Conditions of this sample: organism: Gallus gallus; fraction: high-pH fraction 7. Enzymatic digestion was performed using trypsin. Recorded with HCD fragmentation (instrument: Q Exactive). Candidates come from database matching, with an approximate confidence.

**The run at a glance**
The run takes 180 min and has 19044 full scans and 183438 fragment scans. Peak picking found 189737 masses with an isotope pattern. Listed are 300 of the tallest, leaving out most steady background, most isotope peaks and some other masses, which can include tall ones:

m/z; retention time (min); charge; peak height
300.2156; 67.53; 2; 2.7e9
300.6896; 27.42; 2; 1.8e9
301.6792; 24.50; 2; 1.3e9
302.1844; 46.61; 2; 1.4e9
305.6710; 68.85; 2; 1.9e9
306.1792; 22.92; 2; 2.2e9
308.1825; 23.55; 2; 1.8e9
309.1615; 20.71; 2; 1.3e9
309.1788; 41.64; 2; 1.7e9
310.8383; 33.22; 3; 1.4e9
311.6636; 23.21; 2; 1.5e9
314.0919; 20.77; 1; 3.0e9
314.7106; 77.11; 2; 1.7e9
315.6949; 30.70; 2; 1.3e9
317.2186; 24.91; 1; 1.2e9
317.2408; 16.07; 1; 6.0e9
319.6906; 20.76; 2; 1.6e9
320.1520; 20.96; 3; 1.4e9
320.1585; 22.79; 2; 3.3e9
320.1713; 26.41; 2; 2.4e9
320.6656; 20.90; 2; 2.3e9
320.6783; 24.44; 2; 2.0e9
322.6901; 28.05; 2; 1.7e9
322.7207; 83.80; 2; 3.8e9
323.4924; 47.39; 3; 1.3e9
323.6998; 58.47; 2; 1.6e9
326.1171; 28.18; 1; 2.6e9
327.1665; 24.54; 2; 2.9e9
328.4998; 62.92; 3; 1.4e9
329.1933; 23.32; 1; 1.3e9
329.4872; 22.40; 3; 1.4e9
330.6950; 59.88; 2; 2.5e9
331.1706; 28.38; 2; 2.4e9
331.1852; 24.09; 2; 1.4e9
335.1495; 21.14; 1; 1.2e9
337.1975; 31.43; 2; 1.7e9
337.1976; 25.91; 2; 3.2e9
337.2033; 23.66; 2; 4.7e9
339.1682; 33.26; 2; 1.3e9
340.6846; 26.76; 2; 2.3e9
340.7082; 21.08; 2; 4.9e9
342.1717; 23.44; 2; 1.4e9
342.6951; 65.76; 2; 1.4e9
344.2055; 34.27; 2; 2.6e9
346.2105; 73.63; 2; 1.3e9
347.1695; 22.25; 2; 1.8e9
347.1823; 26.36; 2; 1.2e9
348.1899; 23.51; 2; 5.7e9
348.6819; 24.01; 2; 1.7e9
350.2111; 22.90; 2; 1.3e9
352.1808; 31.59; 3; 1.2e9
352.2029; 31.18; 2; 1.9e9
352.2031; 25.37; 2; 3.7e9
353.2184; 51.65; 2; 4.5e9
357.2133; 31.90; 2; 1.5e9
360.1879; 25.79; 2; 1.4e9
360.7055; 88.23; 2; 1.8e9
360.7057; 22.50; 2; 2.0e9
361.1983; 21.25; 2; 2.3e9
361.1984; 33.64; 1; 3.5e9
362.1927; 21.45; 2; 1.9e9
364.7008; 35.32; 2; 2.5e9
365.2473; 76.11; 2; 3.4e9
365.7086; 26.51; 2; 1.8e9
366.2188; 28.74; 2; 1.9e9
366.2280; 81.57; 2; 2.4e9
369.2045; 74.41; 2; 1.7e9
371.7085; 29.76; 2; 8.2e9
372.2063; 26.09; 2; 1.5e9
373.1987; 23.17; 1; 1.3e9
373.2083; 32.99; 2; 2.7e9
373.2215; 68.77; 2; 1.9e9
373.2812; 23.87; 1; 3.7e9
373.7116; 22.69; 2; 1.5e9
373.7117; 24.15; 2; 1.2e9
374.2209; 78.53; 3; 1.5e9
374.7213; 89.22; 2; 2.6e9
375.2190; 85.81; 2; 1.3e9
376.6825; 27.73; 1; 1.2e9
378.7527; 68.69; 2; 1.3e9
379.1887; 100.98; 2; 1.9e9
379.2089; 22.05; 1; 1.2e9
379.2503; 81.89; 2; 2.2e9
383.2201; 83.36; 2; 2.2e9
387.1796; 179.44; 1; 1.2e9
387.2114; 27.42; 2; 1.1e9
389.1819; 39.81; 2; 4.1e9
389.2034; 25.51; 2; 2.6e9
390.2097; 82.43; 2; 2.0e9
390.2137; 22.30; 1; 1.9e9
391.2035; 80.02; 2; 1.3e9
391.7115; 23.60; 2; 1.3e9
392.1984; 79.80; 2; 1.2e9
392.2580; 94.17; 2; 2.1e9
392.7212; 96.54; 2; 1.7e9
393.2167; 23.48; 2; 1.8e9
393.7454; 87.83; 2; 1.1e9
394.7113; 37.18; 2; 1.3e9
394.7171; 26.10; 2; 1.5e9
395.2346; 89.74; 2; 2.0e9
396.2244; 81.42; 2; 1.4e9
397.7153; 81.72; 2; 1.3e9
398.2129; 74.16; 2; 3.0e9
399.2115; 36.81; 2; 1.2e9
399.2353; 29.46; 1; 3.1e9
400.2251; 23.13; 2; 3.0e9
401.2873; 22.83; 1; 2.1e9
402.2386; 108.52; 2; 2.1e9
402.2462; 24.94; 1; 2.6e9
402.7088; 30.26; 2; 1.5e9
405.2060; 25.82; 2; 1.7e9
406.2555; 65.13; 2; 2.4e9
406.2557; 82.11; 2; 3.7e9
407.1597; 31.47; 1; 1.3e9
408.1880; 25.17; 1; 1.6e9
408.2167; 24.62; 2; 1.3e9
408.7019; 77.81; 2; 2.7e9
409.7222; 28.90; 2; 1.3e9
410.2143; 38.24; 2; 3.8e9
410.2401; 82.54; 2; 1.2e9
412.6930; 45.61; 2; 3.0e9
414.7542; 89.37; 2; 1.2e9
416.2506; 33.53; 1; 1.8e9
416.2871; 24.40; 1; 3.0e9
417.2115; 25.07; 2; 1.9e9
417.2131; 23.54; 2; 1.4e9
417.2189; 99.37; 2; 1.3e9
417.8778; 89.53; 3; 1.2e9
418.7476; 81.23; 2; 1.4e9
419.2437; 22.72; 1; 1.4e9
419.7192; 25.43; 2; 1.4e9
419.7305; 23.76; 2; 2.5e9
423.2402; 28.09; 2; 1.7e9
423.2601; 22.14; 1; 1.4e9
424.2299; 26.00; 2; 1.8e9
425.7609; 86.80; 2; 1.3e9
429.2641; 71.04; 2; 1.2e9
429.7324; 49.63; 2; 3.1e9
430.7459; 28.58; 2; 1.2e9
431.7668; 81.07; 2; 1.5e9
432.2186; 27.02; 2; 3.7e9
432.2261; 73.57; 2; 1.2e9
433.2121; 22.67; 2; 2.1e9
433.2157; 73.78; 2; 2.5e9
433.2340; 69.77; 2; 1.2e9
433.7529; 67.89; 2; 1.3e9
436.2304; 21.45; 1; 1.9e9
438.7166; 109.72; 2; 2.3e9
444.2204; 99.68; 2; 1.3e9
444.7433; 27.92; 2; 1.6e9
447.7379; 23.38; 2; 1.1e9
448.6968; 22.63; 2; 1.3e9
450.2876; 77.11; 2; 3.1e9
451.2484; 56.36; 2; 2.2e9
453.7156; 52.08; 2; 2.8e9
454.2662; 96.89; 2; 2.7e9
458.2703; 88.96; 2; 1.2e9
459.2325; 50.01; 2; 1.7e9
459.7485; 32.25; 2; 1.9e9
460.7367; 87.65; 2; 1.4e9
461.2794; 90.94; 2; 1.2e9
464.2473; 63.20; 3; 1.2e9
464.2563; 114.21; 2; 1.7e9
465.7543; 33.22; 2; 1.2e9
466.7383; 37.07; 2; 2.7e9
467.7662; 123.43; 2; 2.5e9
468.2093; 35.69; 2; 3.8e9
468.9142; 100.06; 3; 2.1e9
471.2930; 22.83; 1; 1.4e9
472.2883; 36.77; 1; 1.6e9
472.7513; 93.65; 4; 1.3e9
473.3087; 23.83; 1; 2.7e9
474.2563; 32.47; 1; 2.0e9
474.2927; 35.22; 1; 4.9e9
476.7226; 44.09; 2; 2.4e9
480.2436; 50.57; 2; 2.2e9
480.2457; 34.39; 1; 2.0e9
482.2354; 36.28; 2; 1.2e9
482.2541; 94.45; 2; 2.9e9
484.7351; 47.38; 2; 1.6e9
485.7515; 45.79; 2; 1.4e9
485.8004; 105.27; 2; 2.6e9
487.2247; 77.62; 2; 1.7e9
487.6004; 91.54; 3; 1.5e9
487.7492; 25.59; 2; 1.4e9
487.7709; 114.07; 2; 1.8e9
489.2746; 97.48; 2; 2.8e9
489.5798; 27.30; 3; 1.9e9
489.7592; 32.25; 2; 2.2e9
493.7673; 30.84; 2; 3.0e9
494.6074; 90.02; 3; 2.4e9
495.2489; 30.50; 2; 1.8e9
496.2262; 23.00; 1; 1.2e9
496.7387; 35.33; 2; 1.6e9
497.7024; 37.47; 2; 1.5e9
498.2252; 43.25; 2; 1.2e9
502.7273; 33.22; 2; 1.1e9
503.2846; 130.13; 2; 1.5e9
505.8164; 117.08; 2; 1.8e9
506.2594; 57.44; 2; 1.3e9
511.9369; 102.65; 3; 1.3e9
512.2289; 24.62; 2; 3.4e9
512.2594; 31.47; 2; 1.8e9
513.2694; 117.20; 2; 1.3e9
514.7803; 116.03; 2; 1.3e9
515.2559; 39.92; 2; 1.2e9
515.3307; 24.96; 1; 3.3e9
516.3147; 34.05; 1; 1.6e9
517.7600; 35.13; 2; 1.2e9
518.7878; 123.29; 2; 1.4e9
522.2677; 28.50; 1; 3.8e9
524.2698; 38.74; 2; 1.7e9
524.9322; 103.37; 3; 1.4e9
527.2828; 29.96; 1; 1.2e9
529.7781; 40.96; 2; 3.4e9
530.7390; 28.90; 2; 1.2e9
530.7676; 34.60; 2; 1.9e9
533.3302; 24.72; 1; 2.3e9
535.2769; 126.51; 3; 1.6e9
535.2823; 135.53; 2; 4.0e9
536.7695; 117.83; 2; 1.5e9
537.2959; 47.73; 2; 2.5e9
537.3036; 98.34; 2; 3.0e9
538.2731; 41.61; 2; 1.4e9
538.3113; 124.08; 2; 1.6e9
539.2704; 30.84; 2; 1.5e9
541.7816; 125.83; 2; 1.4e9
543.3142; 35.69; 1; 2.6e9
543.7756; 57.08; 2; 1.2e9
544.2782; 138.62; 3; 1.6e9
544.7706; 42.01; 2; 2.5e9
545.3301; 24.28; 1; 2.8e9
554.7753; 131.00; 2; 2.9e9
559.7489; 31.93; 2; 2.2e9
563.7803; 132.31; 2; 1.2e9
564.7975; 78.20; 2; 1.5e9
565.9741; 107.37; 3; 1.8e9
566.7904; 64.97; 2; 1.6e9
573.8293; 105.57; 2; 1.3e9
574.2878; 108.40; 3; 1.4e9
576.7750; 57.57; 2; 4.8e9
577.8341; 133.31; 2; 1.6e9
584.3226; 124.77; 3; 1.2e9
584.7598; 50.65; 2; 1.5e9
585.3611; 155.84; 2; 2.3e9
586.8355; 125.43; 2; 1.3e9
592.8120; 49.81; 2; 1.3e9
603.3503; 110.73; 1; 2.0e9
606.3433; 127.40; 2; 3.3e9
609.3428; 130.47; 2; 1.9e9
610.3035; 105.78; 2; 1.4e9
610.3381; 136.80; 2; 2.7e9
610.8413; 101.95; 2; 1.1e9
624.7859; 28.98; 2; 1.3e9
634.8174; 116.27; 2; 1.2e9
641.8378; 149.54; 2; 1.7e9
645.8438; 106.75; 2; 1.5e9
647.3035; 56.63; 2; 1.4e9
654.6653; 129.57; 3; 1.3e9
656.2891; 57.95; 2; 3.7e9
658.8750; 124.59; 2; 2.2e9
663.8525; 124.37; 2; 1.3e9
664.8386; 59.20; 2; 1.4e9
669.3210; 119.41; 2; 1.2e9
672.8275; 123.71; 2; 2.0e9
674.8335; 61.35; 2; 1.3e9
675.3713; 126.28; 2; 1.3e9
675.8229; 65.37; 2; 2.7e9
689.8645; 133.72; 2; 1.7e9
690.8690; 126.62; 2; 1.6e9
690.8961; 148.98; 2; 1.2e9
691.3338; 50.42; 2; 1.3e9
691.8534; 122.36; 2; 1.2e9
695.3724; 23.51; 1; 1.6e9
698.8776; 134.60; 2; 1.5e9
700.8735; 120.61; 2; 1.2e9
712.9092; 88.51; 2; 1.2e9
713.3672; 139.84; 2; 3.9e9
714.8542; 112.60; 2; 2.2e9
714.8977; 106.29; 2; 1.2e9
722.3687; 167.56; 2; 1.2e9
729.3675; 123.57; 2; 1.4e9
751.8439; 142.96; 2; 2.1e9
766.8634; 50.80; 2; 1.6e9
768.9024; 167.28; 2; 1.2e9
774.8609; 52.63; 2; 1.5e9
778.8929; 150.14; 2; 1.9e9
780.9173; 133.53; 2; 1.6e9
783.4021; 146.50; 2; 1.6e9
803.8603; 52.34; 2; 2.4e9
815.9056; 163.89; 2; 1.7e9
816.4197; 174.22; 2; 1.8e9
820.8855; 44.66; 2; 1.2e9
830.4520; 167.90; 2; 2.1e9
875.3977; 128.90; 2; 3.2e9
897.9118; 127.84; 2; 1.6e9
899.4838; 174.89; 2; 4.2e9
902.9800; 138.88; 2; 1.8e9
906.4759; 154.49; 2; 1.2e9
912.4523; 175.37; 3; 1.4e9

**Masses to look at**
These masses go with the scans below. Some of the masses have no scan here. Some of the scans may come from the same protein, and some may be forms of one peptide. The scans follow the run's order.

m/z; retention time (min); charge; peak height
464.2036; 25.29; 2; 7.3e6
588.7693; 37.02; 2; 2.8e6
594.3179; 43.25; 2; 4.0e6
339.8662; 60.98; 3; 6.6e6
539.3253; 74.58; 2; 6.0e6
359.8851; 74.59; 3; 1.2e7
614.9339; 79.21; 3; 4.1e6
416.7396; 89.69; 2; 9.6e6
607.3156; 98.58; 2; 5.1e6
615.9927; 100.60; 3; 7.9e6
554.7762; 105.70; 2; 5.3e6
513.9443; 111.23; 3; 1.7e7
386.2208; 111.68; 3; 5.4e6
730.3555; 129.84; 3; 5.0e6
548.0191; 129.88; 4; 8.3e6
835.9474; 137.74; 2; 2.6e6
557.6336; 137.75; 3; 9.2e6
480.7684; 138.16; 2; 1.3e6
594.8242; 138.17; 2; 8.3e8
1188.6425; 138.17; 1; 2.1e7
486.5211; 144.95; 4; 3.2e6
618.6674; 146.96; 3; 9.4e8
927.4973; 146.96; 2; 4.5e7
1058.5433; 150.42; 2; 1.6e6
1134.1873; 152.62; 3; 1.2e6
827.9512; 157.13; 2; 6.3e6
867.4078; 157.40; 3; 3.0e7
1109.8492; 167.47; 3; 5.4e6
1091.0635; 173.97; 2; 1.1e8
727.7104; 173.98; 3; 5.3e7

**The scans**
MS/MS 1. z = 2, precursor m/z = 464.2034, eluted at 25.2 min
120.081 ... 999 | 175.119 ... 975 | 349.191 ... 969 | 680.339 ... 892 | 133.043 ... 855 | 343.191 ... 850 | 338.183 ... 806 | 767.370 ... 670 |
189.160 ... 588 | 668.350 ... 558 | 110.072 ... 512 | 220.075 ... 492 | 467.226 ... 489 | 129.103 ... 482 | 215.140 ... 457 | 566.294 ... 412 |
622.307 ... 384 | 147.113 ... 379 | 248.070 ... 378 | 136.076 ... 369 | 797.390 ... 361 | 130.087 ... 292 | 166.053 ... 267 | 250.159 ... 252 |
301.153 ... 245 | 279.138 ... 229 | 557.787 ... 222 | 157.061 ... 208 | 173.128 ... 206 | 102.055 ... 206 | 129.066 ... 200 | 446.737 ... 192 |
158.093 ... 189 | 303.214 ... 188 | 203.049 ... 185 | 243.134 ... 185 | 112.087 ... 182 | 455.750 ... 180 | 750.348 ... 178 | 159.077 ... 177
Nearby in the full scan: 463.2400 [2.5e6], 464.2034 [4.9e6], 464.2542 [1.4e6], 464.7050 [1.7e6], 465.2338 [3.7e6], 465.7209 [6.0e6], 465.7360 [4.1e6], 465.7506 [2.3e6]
Explained peaks: 175.119 y1, 338.183 y2, 467.226 y3, 566.294 y4, 680.339 y5, 767.370 y6, 248.070 b2, 158.093 y1-NH3, 750.348 y6-NH3, 133.043 a1, 220.075 a2, 301.153 internal SNV, 102.055 immonium E, 112.087 immonium R-NH3, 136.076 immonium Y
Potential peptides:
* C(+57.02)SNVEYR: very strong

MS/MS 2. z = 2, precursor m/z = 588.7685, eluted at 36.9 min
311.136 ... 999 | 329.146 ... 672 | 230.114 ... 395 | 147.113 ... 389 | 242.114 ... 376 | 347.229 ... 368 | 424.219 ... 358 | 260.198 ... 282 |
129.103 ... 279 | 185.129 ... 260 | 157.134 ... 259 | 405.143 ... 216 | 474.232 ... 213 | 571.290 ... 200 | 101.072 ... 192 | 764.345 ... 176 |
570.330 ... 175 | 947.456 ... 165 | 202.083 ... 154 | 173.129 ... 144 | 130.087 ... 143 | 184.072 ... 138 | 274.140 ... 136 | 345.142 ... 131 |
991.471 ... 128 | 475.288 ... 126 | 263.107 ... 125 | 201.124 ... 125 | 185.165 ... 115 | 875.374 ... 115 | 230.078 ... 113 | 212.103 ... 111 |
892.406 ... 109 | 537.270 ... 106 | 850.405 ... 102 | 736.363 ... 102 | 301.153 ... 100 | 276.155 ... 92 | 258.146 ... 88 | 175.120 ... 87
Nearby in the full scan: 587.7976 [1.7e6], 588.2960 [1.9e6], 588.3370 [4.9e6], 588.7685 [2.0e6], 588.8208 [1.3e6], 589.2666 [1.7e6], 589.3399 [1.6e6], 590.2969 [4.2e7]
Explained peaks: 147.113 y1, 537.270 y5, 736.363 y7, 850.405 y8, 947.456 y9, 474.232 y9 2+, 230.078 b2, 129.103 y1-H2O, 130.087 y1-NH3, 202.083 a2, 101.072 immonium Q
Potential peptides:
* NDPNAQGDAFK: very strong

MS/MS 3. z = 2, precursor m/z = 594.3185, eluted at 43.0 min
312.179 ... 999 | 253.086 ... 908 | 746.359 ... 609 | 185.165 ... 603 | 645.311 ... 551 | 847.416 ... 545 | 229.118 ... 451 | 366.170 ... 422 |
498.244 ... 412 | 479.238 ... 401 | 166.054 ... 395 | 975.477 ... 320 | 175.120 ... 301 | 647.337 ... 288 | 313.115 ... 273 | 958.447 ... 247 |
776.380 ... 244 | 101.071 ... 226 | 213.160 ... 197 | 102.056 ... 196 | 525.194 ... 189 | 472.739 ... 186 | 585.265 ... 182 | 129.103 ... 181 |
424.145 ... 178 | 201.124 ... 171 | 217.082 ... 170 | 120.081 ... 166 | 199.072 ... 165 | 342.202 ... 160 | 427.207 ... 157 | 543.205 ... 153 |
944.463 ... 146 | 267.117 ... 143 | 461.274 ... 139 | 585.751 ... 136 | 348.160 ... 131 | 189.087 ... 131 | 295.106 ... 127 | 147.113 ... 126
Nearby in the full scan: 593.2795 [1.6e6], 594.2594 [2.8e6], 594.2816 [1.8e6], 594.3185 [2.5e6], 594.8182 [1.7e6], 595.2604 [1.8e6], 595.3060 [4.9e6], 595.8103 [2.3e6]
Explained peaks: 147.113 y1, 461.274 y5, 647.337 y7, 776.380 y8, 847.416 y9, 975.477 y10, 213.160 b2, 129.103 y1-H2O, 201.124 y2-NH3, 958.447 y10-NH3, 479.238 y10-H2O 2+, 185.165 a2, 101.071 immonium Q, 102.056 immonium E
Potential peptides:
* IVQAEGEATAAK: very strong

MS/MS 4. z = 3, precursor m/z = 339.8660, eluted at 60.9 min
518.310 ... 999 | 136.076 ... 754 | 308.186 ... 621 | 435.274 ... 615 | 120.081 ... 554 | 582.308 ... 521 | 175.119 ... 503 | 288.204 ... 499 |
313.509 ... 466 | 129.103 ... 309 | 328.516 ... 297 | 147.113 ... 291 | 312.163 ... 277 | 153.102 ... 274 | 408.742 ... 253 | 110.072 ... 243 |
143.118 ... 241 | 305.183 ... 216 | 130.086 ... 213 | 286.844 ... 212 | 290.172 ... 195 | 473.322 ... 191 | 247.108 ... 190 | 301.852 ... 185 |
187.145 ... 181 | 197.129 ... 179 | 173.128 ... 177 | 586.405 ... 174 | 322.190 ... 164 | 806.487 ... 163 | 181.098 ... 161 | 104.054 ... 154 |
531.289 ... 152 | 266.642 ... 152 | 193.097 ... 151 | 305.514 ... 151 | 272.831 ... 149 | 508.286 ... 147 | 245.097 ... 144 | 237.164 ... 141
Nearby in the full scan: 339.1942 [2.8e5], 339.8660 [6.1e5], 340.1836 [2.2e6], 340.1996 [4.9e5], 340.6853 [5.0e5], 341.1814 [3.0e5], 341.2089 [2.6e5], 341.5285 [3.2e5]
Explained peaks: 175.119 y1, 288.204 y2, 473.322 y3, 237.164 y3 2+, 586.405 y4, 806.487 y6, 301.852 y7 3+, 136.076 immonium Y
Potential peptides:
* NPGYIK(+57.02)LR: moderate
* NPGYLK(+57.02)LR: very weak
The I/L forms fit the peaks equally well.

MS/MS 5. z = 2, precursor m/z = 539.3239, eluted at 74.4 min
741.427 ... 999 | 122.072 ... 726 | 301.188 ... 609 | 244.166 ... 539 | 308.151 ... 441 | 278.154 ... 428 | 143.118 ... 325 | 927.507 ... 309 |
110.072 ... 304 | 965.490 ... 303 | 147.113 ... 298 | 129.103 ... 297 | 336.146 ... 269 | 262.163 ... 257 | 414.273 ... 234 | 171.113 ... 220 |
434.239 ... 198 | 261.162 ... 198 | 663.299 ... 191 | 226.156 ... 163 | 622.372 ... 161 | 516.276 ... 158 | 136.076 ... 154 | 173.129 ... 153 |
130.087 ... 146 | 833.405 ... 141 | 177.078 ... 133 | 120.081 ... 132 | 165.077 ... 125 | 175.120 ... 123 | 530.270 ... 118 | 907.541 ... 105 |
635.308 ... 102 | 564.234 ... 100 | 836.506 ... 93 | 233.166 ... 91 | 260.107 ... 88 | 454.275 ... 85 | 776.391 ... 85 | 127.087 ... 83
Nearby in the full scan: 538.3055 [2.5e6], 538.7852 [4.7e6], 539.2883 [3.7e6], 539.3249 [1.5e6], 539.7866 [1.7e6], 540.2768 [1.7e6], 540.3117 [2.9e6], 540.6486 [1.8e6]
Explained peaks: 147.113 y1, 244.166 y2, 622.372 y5, 836.506 y7, 907.541 y8, 454.275 y8 2+, 171.113 b2, 129.103 y1-H2O, 130.087 y1-NH3, 226.156 y2-H2O, 143.118 a2, 110.072 immonium H
Potential peptides:
* GLATLHQLPK: very strong

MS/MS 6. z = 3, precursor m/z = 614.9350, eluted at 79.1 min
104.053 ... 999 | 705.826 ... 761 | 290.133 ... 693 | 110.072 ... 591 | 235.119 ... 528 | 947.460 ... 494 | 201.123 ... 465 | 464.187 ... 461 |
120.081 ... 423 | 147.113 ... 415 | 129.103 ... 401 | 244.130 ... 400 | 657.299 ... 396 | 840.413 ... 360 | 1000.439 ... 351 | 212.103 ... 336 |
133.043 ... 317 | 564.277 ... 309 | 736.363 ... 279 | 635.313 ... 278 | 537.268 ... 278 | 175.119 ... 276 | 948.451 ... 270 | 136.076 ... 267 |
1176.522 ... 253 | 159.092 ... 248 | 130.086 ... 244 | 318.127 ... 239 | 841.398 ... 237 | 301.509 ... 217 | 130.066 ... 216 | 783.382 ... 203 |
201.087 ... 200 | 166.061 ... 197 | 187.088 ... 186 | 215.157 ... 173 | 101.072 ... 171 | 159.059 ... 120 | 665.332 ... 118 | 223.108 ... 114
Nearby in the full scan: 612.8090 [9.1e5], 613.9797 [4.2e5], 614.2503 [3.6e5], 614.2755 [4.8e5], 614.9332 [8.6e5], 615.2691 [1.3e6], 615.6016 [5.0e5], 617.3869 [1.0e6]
Compared with scan 2, this peptide measures about 666.26 Da heavier. The peaks in common include scan 2's y1, y5, y7 and y9.
Explained peaks: 147.113 y1, 537.268 y5, 665.332 y6, 736.363 y7, 947.460 y9, 1176.522 y11, 657.299 y12 2+, 705.826 y13 2+, 318.127 b2, 129.103 y1-H2O, 130.086 y1-NH3, 290.133 a2, 212.103 internal PN, 235.119 internal PH, 464.187 internal DPHN, 101.072 immonium Q, 104.053 immonium M, 110.072 immonium H, 120.081 immonium F, 159.092 immonium W
Potential peptides:
* MWDPHNDPNAQGDAFK: very strong

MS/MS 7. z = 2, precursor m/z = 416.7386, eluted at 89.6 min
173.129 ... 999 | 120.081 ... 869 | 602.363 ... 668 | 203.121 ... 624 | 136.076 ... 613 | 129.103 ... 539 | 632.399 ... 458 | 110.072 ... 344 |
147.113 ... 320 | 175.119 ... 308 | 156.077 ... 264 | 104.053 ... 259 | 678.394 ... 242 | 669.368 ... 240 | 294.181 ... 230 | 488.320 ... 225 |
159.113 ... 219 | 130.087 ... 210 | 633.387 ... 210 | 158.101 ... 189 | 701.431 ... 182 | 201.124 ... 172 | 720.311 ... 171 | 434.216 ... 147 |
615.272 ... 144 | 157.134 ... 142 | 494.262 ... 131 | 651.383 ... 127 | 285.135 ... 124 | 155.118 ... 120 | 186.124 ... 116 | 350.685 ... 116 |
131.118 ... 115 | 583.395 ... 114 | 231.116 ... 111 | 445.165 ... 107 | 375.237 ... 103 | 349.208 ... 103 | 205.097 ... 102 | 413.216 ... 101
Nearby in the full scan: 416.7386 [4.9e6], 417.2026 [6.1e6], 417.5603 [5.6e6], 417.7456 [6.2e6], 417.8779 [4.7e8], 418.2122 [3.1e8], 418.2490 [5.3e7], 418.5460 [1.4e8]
Explained peaks: 175.119 y1, 375.237 y3, 488.320 y4, 602.363 y5, 701.431 y6, 231.116 b2, 203.121 a2, 104.053 immonium M
Potential peptides:
* MVNISLR: strong
* MVNLLSR: very weak
Different peptides fit this precursor.

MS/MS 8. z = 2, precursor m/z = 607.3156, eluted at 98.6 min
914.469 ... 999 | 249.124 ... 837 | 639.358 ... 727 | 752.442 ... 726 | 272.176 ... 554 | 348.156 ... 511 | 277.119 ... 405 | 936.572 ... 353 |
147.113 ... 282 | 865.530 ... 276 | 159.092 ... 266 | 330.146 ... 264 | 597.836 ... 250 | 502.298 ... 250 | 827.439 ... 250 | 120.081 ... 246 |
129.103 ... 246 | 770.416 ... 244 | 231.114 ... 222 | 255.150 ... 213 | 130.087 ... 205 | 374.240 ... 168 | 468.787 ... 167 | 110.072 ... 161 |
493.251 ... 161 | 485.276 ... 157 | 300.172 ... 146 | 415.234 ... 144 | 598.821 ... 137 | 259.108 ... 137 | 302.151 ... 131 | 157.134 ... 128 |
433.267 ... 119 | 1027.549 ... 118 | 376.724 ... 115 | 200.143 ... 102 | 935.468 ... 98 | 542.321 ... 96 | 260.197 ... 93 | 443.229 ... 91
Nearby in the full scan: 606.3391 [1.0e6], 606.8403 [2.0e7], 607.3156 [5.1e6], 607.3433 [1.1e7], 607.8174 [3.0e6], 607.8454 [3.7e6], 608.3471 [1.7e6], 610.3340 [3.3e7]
Explained peaks: 770.416 y8, 827.439 y9, 914.469 y10, 1027.549 y11, 300.172 b2, 272.176 a2, 159.092 immonium W
Potential peptides:
* WLSGPGLAAEGR: moderate
* GKGGSNGGPNQIK: very weak
Different peptides fit this precursor.

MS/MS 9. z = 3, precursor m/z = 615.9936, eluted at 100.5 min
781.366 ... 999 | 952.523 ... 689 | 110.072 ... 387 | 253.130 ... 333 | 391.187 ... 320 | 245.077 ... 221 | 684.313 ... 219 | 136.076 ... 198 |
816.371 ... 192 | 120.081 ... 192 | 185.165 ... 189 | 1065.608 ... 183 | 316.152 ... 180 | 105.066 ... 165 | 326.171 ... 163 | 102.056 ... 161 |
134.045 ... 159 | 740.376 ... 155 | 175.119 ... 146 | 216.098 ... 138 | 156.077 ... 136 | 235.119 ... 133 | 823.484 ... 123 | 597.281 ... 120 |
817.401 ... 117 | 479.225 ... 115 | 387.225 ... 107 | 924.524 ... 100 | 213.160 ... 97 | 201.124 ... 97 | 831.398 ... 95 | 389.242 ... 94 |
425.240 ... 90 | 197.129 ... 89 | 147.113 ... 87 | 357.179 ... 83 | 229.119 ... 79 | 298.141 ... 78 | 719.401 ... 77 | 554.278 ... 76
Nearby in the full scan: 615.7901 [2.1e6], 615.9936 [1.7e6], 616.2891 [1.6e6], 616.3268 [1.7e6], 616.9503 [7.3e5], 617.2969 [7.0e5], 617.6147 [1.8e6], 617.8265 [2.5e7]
Explained peaks: 175.119 y1, 597.281 y4, 684.313 y5, 781.366 y6, 391.187 y6 2+, 817.401 y14 2+, 213.160 b2, 823.484 b8, 952.523 b9, 1065.608 b10, 185.165 a2, 924.524 a9, 102.056 immonium E, 136.076 immonium Y
Potential peptides:
* VLTRPNAAELPSMYQR: strong

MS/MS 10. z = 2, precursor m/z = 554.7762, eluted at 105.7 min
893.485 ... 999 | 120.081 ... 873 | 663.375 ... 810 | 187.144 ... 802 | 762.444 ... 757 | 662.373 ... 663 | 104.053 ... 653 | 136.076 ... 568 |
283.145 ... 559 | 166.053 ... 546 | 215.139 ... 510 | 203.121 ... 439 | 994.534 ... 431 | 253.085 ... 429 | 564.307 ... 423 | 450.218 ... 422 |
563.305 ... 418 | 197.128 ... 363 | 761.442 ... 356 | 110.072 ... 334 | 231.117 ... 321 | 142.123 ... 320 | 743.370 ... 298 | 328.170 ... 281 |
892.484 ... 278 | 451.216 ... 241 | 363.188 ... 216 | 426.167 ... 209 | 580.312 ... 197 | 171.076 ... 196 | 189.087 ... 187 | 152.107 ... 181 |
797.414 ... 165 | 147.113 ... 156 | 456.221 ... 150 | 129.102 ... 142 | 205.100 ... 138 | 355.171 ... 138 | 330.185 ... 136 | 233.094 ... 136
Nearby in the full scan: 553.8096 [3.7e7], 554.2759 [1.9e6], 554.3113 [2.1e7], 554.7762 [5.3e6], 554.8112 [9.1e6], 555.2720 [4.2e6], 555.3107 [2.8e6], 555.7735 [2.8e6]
Explained peaks: -
Potential peptides: unassigned

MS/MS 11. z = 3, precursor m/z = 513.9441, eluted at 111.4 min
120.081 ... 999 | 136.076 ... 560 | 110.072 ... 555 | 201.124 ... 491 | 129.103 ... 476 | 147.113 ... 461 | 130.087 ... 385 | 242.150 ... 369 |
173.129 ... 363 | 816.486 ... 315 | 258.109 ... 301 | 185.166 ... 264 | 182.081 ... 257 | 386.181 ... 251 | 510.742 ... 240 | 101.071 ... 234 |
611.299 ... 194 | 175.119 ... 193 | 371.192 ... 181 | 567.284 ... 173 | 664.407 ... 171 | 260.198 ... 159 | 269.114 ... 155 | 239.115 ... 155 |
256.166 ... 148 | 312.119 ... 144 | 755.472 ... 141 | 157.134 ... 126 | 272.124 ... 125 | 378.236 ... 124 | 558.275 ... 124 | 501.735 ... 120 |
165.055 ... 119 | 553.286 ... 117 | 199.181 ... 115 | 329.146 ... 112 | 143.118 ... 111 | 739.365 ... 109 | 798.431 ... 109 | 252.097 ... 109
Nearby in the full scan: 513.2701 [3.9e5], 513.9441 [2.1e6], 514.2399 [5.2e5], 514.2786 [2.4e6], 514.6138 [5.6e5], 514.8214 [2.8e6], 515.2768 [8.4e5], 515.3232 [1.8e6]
Explained peaks: -
Potential peptides: none found

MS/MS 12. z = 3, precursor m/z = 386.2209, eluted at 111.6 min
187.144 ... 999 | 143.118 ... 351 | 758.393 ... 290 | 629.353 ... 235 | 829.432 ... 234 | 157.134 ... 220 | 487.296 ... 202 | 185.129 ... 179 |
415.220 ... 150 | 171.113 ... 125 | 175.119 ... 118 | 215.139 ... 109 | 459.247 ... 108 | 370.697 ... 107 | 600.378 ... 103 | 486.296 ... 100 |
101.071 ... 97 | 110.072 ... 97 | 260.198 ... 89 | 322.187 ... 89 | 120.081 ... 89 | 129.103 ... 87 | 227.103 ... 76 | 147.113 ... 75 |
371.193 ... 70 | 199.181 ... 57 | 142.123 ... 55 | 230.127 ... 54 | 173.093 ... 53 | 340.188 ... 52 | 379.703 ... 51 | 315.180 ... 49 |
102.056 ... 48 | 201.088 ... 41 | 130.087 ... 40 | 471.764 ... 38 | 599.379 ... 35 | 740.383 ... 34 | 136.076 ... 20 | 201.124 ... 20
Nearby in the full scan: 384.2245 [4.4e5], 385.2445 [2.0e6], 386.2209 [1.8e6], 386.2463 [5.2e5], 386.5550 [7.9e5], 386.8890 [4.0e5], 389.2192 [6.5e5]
Explained peaks: 175.119 y1, 322.187 y2, 459.247 y3, 230.127 y3 2+, 629.353 y5, 315.180 y5 2+, 758.393 y6, 379.703 y6 2+, 829.432 y7, 415.220 y7 2+, 471.764 y8 2+, 215.139 b2, 740.383 y6-H2O, 370.697 y6-H2O 2+, 187.144 a2, 143.118 internal GL-CO, 157.134 internal LA-CO, 171.113 internal GL, 173.093 internal AE-CO, 185.129 internal LA, 201.088 internal AE, 371.193 internal LAEG, 102.056 immonium E, 110.072 immonium H, 120.081 immonium F
Potential peptides:
* TILAEGLHFR: very strong

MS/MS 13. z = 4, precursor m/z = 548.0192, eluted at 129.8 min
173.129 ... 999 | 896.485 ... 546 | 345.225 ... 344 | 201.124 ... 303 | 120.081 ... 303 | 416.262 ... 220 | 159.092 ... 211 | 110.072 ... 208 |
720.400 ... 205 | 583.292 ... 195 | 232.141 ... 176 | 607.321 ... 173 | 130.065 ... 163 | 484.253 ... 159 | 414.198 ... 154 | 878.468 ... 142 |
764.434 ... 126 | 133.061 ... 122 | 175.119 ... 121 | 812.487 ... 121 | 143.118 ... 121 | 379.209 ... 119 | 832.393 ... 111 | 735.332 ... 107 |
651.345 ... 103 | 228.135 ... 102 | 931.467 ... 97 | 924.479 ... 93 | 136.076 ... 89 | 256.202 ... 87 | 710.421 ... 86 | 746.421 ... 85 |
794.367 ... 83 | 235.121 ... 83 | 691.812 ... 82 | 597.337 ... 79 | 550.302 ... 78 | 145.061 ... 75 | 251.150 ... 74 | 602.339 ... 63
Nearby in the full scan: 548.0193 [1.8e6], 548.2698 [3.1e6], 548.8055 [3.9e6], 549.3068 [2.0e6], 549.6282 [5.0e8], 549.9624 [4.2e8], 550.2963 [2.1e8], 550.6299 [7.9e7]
Explained peaks: 175.119 y1, 232.141 y2, 345.225 y3, 416.262 y4, 602.339 y5, 832.393 y7, 931.467 y8, 583.292 y10 2+, 691.812 y12 2+, 735.332 y13 2+, 379.209 b3, 607.321 b5, 720.400 b6, 794.367 b14 2+, 110.072 immonium H, 159.092 immonium W
Potential peptides:
* LQHLDLSGC(+57.02)PHVDDWALGR: very strong

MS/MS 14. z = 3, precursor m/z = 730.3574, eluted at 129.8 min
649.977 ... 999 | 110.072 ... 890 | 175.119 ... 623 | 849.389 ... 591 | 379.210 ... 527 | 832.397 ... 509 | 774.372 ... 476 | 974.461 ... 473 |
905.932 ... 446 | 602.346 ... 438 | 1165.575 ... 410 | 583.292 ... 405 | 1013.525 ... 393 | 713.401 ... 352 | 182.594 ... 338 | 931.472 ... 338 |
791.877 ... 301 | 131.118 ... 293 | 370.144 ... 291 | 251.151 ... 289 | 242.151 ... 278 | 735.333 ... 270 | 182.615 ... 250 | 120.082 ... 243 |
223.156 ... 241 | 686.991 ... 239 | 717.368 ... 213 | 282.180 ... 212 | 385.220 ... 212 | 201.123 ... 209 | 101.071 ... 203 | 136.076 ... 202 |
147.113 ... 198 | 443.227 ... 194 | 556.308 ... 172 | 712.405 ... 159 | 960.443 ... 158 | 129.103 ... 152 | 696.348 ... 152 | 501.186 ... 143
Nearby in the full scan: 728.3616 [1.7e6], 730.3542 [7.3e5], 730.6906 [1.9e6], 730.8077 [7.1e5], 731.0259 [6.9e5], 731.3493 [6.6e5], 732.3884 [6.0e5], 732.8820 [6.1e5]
The same neutral mass as scan 13, in a different charge state and at about the same time. Shared peaks include scan 13's b3, y1, y5, y7, y8, y10 2+ and y13 2+.
Explained peaks: 175.119 y1, 602.346 y5, 717.368 y6, 832.397 y7, 931.472 y8, 1165.575 y10, 583.292 y10 2+, 735.333 y13 2+, 791.877 y14 2+, 849.389 y15 2+, 905.932 y16 2+, 974.461 y17 2+, 649.977 y17 3+, 242.151 b2, 379.210 b3, 201.123 internal LS, 223.156 internal HL-CO, 251.151 internal HL, 101.071 immonium Q, 110.072 immonium H
Potential peptides:
* LQHLDLSGC(+57.02)PHVDDWALGR: very strong

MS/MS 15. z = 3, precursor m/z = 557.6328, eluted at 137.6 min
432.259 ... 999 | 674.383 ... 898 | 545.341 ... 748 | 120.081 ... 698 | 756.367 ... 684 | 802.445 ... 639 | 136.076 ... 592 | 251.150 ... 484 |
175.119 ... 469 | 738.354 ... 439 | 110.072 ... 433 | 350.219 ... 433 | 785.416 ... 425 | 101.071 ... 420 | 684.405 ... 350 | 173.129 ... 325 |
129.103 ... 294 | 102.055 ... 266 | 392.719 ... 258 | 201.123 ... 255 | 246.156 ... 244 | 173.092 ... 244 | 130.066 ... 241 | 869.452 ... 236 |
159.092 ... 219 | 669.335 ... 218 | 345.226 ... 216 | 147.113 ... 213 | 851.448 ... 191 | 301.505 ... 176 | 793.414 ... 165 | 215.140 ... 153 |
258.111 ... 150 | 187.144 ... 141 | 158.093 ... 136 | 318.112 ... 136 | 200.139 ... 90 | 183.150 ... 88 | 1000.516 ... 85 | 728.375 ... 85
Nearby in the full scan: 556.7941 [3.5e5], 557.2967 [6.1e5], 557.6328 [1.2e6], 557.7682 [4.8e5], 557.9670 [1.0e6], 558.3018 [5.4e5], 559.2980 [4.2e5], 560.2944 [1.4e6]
Explained peaks: 175.119 y1, 246.156 y2, 345.226 y3, 432.259 y4, 545.341 y5, 674.383 y6, 802.445 y7, 251.150 b2, 350.219 b3, 669.335 b6, 756.367 b7, 869.452 b8, 158.093 y1-NH3, 785.416 y7-NH3, 392.719 y7-H2O 2+, 738.354 b7-H2O, 851.448 b8-H2O, 728.375 a7, 173.129 internal SL-CO, 201.123 internal SL, 258.111 internal QE, 101.071 immonium Q, 102.055 immonium E, 110.072 immonium H, 120.081 immonium F
Potential peptides:
* LHVFGDSLQELSVAR: very strong

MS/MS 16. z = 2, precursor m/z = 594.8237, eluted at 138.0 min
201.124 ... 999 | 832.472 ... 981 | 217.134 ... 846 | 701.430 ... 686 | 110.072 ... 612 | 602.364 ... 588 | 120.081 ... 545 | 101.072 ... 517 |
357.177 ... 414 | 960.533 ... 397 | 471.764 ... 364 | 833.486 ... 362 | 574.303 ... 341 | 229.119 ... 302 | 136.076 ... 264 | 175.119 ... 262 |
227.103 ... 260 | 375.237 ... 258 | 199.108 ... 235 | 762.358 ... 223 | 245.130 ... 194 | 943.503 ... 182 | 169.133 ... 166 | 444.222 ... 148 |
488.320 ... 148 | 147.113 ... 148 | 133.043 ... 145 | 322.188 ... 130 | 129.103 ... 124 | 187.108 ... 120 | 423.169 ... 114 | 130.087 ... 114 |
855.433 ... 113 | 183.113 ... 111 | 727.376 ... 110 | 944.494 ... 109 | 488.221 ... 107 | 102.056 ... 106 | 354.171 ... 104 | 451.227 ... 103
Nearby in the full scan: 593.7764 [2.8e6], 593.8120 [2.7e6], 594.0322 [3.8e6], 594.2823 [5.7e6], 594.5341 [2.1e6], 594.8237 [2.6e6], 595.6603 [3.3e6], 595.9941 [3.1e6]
Against scan 7, the neutral mass is about 356.17 Da heavier. Recurring here: scan 7's y1, y3, y4, y5 and y6.
Explained peaks: 175.119 y1, 375.237 y3, 488.320 y4, 602.364 y5, 701.430 y6, 832.472 y7, 960.533 y8, 229.119 b2, 357.177 b3, 488.221 b4, 943.503 y8-NH3, 471.764 y8-H2O 2+, 201.124 a2, 101.072 immonium Q
Potential peptides:
* DLQMVNISLR: very strong

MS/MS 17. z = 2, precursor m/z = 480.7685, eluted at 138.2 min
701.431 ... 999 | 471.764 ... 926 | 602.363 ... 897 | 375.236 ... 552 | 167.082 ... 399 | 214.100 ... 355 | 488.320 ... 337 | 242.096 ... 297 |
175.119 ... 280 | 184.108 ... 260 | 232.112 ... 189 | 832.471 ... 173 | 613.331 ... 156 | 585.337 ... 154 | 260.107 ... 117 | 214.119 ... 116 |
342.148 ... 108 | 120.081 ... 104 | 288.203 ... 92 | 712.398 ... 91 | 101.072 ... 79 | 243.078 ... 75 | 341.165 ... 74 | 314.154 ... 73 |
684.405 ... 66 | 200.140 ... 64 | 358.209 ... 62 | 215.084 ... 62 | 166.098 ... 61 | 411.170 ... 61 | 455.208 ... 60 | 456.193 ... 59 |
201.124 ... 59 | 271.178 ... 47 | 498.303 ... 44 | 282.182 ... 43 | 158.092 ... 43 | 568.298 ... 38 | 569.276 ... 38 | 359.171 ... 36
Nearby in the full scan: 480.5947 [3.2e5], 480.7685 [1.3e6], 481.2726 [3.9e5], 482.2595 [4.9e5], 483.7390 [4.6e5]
Against scan 7, this peptide measures about 128.06 Da heavier. Recurring here: scan 7's y1, y3, y4, y5 and y6.
Explained peaks: 175.119 y1, 288.203 y2, 375.236 y3, 488.320 y4, 602.363 y5, 701.431 y6, 832.471 y7, 260.107 b2, 158.092 y1-NH3, 271.178 y2-NH3, 358.209 y3-NH3, 585.337 y5-NH3, 684.405 y6-NH3, 242.096 b2-H2O, 243.078 b2-NH3, 341.165 b3-H2O, 342.148 b3-NH3, 455.208 b4-H2O, 456.193 b4-NH3, 569.276 b5-NH3, 101.072 a1, 232.112 a2, 471.764 p-H2O 2+, 201.124 internal IS, 214.119 internal VN
Potential peptides:
* QMVNISLR: very strong

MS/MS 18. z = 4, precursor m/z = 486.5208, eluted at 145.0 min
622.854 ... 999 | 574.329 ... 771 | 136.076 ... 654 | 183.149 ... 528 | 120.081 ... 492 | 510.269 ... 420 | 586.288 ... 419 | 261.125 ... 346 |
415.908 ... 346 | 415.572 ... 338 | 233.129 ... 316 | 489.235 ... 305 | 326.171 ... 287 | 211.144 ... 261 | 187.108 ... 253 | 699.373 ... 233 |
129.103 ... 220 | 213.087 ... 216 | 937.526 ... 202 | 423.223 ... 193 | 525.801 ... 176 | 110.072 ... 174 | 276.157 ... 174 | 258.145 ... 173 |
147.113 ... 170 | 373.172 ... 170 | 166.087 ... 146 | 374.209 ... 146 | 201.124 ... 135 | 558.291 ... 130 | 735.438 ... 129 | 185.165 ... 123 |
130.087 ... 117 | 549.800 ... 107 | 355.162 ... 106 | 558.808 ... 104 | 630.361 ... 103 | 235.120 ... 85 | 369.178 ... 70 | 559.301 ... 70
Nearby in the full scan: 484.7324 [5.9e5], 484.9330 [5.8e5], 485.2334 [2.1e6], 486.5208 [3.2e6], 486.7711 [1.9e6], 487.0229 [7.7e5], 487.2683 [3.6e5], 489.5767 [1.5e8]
Explained peaks: 147.113 y1, 276.157 y2, 510.269 y4, 525.801 y8 2+, 574.329 y9 2+, 622.854 y10 2+, 415.572 y10 3+, 213.087 b2, 326.171 b3, 423.223 b4, 586.288 b5, 699.373 b6, 129.103 y1-H2O, 130.087 y1-NH3, 258.145 y2-H2O, 558.291 a5, 183.149 internal PI-CO, 211.144 internal PI, 233.129 internal PY-CO, 235.120 internal PH, 261.125 internal PY, 374.209 internal IPY, 735.438 internal PPLEK(+57.02)L, 110.072 immonium H, 136.076 immonium Y, 415.908 y10 3+ M+1
Potential peptides:
* DPIPYLPPLEK(+57.02)LPHEK: moderate
* DPIPYLPPLE(+57.02)KLPHEK: very weak
Localization is not certain.

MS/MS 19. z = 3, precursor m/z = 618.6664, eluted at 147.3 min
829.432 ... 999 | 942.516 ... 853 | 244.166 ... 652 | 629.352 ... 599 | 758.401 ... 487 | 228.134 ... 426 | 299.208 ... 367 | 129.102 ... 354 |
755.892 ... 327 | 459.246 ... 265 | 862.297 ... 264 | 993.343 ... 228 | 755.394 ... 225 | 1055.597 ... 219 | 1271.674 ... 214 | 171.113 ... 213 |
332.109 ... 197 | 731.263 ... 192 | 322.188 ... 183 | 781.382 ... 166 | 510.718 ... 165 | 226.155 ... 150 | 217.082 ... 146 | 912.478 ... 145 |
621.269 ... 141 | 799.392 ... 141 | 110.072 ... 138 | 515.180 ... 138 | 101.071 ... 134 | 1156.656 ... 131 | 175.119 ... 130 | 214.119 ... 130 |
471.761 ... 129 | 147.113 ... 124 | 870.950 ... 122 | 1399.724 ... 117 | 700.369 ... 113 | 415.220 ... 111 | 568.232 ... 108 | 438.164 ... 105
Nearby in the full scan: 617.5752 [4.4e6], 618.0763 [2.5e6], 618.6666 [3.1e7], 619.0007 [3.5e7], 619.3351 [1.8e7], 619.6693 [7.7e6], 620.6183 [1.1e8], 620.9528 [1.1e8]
Relative to scan 12, this peptide measures about 697.34 Da heavier. The peaks in common include scan 12's y1, y2, y3, y5, y6, y7, y7 2+ and y8 2+. Moved by the same mass: scan 12's b2 to 912.478 (b9 here).
Explained peaks: 175.119 y1, 322.188 y2, 459.246 y3, 629.352 y5, 758.401 y6, 829.432 y7, 415.220 y7 2+, 942.516 y8, 471.761 y8 2+, 1055.597 y9, 1156.656 y10, 1271.674 y11, 1399.724 y12, 700.369 y12 2+, 870.950 y16 2+, 171.113 b2, 228.134 b3, 799.392 b8, 912.478 b9, 755.394 y13-H2O 2+, 755.892 y13-NH3 2+, 781.382 b8-H2O, 214.119 internal GGV, 217.082 internal DT, 101.071 immonium Q, 110.072 immonium H
Potential peptides:
* IGGVQQDTILAEGLHFR: very strong

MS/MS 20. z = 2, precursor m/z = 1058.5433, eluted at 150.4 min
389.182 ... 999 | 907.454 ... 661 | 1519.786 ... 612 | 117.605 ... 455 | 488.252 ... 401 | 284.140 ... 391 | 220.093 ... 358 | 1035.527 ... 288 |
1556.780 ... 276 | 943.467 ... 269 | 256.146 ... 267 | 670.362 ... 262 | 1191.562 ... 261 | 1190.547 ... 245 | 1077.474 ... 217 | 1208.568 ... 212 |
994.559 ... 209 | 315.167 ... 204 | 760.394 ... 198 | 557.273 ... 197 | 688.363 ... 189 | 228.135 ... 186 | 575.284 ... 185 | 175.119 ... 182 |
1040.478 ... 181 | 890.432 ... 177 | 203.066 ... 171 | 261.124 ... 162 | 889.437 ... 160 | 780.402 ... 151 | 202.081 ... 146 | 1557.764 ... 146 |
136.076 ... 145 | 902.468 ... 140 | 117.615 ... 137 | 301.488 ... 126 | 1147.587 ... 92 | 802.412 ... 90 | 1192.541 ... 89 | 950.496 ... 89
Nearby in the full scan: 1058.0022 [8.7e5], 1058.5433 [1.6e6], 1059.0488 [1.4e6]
Explained peaks: 780.402 y8, 950.496 y10, 1519.786 y17, 760.394 y17 2+
Potential peptides:
* VDVPWPAGSSAVAVAAQHPAVS: weak
* TVNMITELFTSGSLRQYR: very weak
Different peptides fit this precursor.

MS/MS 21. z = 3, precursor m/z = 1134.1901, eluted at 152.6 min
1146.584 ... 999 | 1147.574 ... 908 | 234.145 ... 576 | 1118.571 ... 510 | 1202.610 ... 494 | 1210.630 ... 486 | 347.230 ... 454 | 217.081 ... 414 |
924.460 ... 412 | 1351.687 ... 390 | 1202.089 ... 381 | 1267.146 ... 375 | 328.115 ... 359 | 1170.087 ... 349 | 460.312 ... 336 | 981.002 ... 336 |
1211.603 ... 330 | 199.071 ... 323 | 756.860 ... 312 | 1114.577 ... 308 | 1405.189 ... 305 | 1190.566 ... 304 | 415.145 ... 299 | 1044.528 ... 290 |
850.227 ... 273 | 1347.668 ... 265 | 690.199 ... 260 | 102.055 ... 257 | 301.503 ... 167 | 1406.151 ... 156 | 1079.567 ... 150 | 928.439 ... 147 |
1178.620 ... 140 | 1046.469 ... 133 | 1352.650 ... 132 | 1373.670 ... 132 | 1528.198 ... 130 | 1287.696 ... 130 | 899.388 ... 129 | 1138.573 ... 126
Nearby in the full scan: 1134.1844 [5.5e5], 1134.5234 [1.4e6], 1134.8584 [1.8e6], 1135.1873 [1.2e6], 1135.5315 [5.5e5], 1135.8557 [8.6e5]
Explained peaks: 234.145 y2, 347.230 y3, 460.312 y4, 1079.567 y11, 1351.687 y15, 1044.528 y21 2+, 1146.584 y23 2+, 1210.630 y24 2+, 1267.146 y25 2+, 1528.198 y29 2+, 217.081 b2, 1287.696 y15-CH4SO, 1114.577 y23-CH4SO 2+, 1178.620 y24-CH4SO 2+, 1202.089 y24-NH3 2+, 199.071 b2-H2O, 328.115 b3-H2O, 415.145 b4-H2O, 690.199 b6-H2O, 850.227 b7-H2O, 102.055 a1
Potential peptides:
* ESESC(+57.02)DC(+57.02)LQGFQLTH(+57.02)SLGGGTGSGM(+15.99)GTLLISK: very weak

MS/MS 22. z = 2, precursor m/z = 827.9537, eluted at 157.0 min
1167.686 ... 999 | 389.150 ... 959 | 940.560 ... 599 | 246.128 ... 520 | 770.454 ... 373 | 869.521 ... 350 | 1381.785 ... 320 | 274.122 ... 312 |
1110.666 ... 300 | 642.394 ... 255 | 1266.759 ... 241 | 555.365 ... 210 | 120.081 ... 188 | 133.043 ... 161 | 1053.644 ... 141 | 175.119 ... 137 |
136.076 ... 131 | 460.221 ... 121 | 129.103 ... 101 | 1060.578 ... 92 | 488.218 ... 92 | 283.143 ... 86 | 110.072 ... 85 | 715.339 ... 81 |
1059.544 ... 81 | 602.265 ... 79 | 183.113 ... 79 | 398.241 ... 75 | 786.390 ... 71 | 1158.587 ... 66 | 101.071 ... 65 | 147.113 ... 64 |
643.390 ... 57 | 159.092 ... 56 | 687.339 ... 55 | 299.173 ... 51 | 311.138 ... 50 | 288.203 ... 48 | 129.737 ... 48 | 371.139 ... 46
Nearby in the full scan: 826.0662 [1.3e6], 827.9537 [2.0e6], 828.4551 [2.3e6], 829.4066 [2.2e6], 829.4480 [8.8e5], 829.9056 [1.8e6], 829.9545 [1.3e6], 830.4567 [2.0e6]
Explained peaks: 175.119 y1, 288.203 y2, 555.365 y5, 642.394 y6, 770.454 y7, 869.521 y8, 940.560 y9, 1053.644 y10, 1110.666 y11, 1167.686 y12, 1266.759 y13, 1381.785 y14, 274.122 b2, 389.150 b3, 488.218 b4, 602.265 b6, 715.339 b7, 786.390 b8, 371.139 b3-H2O, 133.043 a1, 246.128 a2, 460.221 a4, 299.173 internal AVQ, 101.071 immonium Q
Potential peptides:
* C(+57.02)LDVGGLAVQSPGLLR: very strong

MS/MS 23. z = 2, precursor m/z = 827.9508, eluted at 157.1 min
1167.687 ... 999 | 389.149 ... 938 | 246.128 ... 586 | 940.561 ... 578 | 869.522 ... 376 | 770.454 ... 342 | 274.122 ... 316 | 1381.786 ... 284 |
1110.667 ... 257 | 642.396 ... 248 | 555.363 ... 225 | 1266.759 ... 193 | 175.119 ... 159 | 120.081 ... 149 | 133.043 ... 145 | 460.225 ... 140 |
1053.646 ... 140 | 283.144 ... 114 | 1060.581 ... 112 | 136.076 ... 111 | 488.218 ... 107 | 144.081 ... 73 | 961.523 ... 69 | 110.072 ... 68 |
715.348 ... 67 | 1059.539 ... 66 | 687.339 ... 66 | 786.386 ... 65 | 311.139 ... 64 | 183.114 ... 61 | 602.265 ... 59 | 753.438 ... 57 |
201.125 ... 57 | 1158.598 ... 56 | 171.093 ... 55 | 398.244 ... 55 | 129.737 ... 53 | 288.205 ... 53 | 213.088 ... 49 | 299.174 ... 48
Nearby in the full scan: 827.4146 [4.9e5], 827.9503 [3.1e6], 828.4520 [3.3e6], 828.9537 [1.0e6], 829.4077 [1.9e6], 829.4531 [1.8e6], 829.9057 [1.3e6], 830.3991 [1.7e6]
Same precursor as scan 22 and at about the same time. The peaks in common include that scan's y7, y8, y9, y10, y11, y12, y13 and y14.
Explained peaks: 175.119 y1, 288.205 y2, 555.363 y5, 642.396 y6, 770.454 y7, 869.522 y8, 940.561 y9, 1053.646 y10, 1110.667 y11, 1167.687 y12, 1266.759 y13, 1381.786 y14, 274.122 b2, 389.149 b3, 488.218 b4, 602.265 b6, 715.348 b7, 786.386 b8, 133.043 a1, 246.128 a2, 460.225 a4, 299.174 internal AVQ
Potential peptides:
* C(+57.02)LDVGGLAVQSPGLLR: very strong

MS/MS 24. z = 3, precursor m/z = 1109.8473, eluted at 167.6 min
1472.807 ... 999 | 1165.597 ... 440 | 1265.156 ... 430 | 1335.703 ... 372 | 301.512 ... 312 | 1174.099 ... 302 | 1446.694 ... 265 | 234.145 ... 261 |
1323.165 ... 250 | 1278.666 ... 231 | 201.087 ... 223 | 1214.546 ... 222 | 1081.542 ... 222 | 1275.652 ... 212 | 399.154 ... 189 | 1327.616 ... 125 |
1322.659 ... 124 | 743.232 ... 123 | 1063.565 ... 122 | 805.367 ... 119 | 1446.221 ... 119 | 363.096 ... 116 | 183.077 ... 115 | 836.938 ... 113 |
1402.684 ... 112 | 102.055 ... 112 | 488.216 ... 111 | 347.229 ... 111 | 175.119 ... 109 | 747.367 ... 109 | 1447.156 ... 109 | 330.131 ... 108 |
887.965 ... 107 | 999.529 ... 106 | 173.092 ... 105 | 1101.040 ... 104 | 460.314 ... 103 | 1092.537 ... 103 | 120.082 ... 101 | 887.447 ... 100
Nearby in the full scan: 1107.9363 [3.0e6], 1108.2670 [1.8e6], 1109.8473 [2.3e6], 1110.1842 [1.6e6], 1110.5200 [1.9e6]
Explained peaks: 234.145 y2, 347.229 y3, 460.314 y4, 1063.565 y11, 1278.666 y14, 1335.703 y15, 836.938 y18 2+, 887.447 y19 2+, 1174.099 y24 2+, 999.529 y21-NH3 2+, 1165.597 y24-NH3 2+, 102.055 a1, 363.096 internal SC(+57.02)D, 120.082 immonium F
Potential peptides:
* ESESC(+57.02)DC(+57.02)LQGFQLTHSLGGGTGSGMGTLLISK: strong

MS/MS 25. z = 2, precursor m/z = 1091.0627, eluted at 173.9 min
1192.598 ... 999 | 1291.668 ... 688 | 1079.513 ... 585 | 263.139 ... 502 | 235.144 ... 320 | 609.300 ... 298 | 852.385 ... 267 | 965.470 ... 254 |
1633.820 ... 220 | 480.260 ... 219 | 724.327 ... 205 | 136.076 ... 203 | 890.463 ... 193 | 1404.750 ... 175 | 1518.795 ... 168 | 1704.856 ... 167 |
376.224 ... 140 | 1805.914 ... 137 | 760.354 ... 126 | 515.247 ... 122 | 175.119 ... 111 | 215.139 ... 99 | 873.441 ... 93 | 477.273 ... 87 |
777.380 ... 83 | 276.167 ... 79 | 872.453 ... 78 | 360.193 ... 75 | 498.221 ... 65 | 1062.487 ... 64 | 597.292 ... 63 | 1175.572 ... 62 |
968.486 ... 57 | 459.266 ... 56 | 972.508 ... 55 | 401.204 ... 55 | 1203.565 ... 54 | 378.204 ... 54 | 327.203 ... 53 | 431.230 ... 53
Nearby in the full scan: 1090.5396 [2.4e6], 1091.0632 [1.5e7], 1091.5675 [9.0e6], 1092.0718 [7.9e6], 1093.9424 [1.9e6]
Explained peaks: 175.119 y1, 276.167 y2, 480.260 y4, 609.300 y5, 724.327 y6, 852.385 y7, 965.470 y8, 1079.513 y9, 1192.598 y10, 1291.668 y11, 1404.750 y12, 1518.795 y13, 1633.820 y14, 1704.856 y15, 1805.914 y16, 263.139 b2, 376.224 b3, 477.273 b4, 777.380 b7, 890.463 b8, 1062.487 y9-NH3, 1175.572 y10-NH3, 459.266 b4-H2O, 760.354 b7-NH3, 872.453 b8-H2O, 873.441 b8-NH3, 972.508 b9-NH3, 235.144 a2, 215.139 internal LT, 327.203 internal NLV, 360.193 internal YLT-H2O, 378.204 internal YLT, 401.204 internal LTAD, 136.076 immonium Y
Potential peptides:
* VYLTADNLVLNLQDEGFTR: very strong

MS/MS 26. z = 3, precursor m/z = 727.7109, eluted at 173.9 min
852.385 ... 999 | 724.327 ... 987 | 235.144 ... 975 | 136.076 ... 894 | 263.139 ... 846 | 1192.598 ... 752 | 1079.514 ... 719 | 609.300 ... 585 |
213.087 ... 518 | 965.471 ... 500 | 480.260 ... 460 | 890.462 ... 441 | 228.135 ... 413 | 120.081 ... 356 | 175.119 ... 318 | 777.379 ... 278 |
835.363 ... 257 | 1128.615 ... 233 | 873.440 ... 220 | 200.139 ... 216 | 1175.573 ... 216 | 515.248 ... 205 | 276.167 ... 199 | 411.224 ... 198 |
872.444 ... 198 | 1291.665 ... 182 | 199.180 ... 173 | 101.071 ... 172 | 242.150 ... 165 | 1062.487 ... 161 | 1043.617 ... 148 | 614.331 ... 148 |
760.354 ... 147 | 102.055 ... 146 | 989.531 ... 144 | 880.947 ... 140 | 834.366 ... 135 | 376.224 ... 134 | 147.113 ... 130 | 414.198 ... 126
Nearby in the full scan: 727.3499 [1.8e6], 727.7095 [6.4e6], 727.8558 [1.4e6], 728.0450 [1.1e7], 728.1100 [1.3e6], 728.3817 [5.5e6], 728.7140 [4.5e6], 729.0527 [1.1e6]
The same neutral mass as scan 25, in a different charge state and at about the same time. Shared peaks include scan 25's y4, y5, y6, y7, y8, y9, y10 and y11.
Explained peaks: 175.119 y1, 276.167 y2, 480.260 y4, 609.300 y5, 724.327 y6, 852.385 y7, 965.471 y8, 1079.514 y9, 1192.598 y10, 1291.665 y11, 263.139 b2, 376.224 b3, 777.379 b7, 890.462 b8, 989.531 b9, 835.363 y7-NH3, 1062.487 y9-NH3, 1175.573 y10-NH3, 760.354 b7-NH3, 873.440 b8-NH3, 235.144 a2, 200.139 internal NL-CO, 228.135 internal NL, 242.150 internal LQ, 414.198 internal ADNL, 101.071 immonium Q, 102.055 immonium E, 120.081 immonium F, 136.076 immonium Y
Potential peptides:
* VYLTADNLVLNLQDEGFTR: very strong

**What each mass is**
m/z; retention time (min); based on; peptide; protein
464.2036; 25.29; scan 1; C(+57.02)SNVEYR; CIR1
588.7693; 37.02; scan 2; NDPNAQGDAFK; SNRNP70
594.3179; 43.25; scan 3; IVQAEGEATAAK; PHB2
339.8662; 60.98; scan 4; NPGYIK(+57.02)LR (I or L uncertain); PHB2
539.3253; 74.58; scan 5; GLATLHQLPK; DMAC2
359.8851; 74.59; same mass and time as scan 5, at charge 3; GLATLHQLPK; DMAC2
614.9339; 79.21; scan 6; MWDPHNDPNAQGDAFK; SNRNP70
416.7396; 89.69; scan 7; MVNISLR; PHB2
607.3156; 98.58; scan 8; WLSGPGLAAEGR (uncertain); NEPRO, if the peptide is right
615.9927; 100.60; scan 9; VLTRPNAAELPSMYQR; PHB2
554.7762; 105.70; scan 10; unassigned; -
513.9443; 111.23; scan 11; unassigned; -
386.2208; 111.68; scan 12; TILAEGLHFR; PHB2
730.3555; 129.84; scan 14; LQHLDLSGC(+57.02)PHVDDWALGR; DMAC2
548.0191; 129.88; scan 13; LQHLDLSGC(+57.02)PHVDDWALGR; DMAC2
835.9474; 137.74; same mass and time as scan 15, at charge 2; LHVFGDSLQELSVAR; DMAC2
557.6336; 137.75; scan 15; LHVFGDSLQELSVAR; DMAC2
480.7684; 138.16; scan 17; QMVNISLR; PHB2
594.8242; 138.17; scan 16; DLQMVNISLR; PHB2
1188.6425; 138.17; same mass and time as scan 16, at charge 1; DLQMVNISLR; PHB2
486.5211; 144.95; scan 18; DPIPYLPPLEK(+57.02)LPHEK (uncertain); SNRNP70, if the peptide is right
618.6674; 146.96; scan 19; IGGVQQDTILAEGLHFR; PHB2
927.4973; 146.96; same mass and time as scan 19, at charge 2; IGGVQQDTILAEGLHFR; PHB2
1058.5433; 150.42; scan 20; VDVPWPAGSSAVAVAAQHPAVS (uncertain); NEPRO, if the peptide is right
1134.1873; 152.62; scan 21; ESESC(+57.02)DC(+57.02)LQGFQLTH(+57.02)SLGGGTGSGM(+15.99)GTLLISK (only a guess); Tubulin beta-2 chain (P32882) (or a close relative), if the peptide is right
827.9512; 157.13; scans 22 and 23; C(+57.02)LDVGGLAVQSPGLLR; DMAC2
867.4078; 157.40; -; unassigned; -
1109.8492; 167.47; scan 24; ESESC(+57.02)DC(+57.02)LQGFQLTHSLGGGTGSGMGTLLISK; Tubulin beta-2 chain (P32882) (or a close relative)
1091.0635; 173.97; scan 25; VYLTADNLVLNLQDEGFTR; PHB2
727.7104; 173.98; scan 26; VYLTADNLVLNLQDEGFTR; PHB2

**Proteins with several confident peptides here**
- Scans 2 and 6: 2 peptides of U1 small nuclear ribonucleoprotein 70 kDa (SNRNP70, P08621, Homo sapiens). These scans cover residues 88-103 of its 437 residues. Scan 18 may belong here too.
- Scans 3, 4, 7, 9, 12, 16, 17, 19, 25 and 26: 9 peptides of Prohibitin-2 (PHB2, Q5ZMN3). These scans cover residues 55-71, 98-123, 225-236, 245-252 and 271-289 of its 301 residues.
- Scans 5, 13, 14, 15, 22 and 23: 4 peptides of Distal membrane-arm assembly complex protein 2 (DMAC2, A0A8V0XZC5). These scans cover residues 142-175, 183-192 and 195-210 of its 260 residues.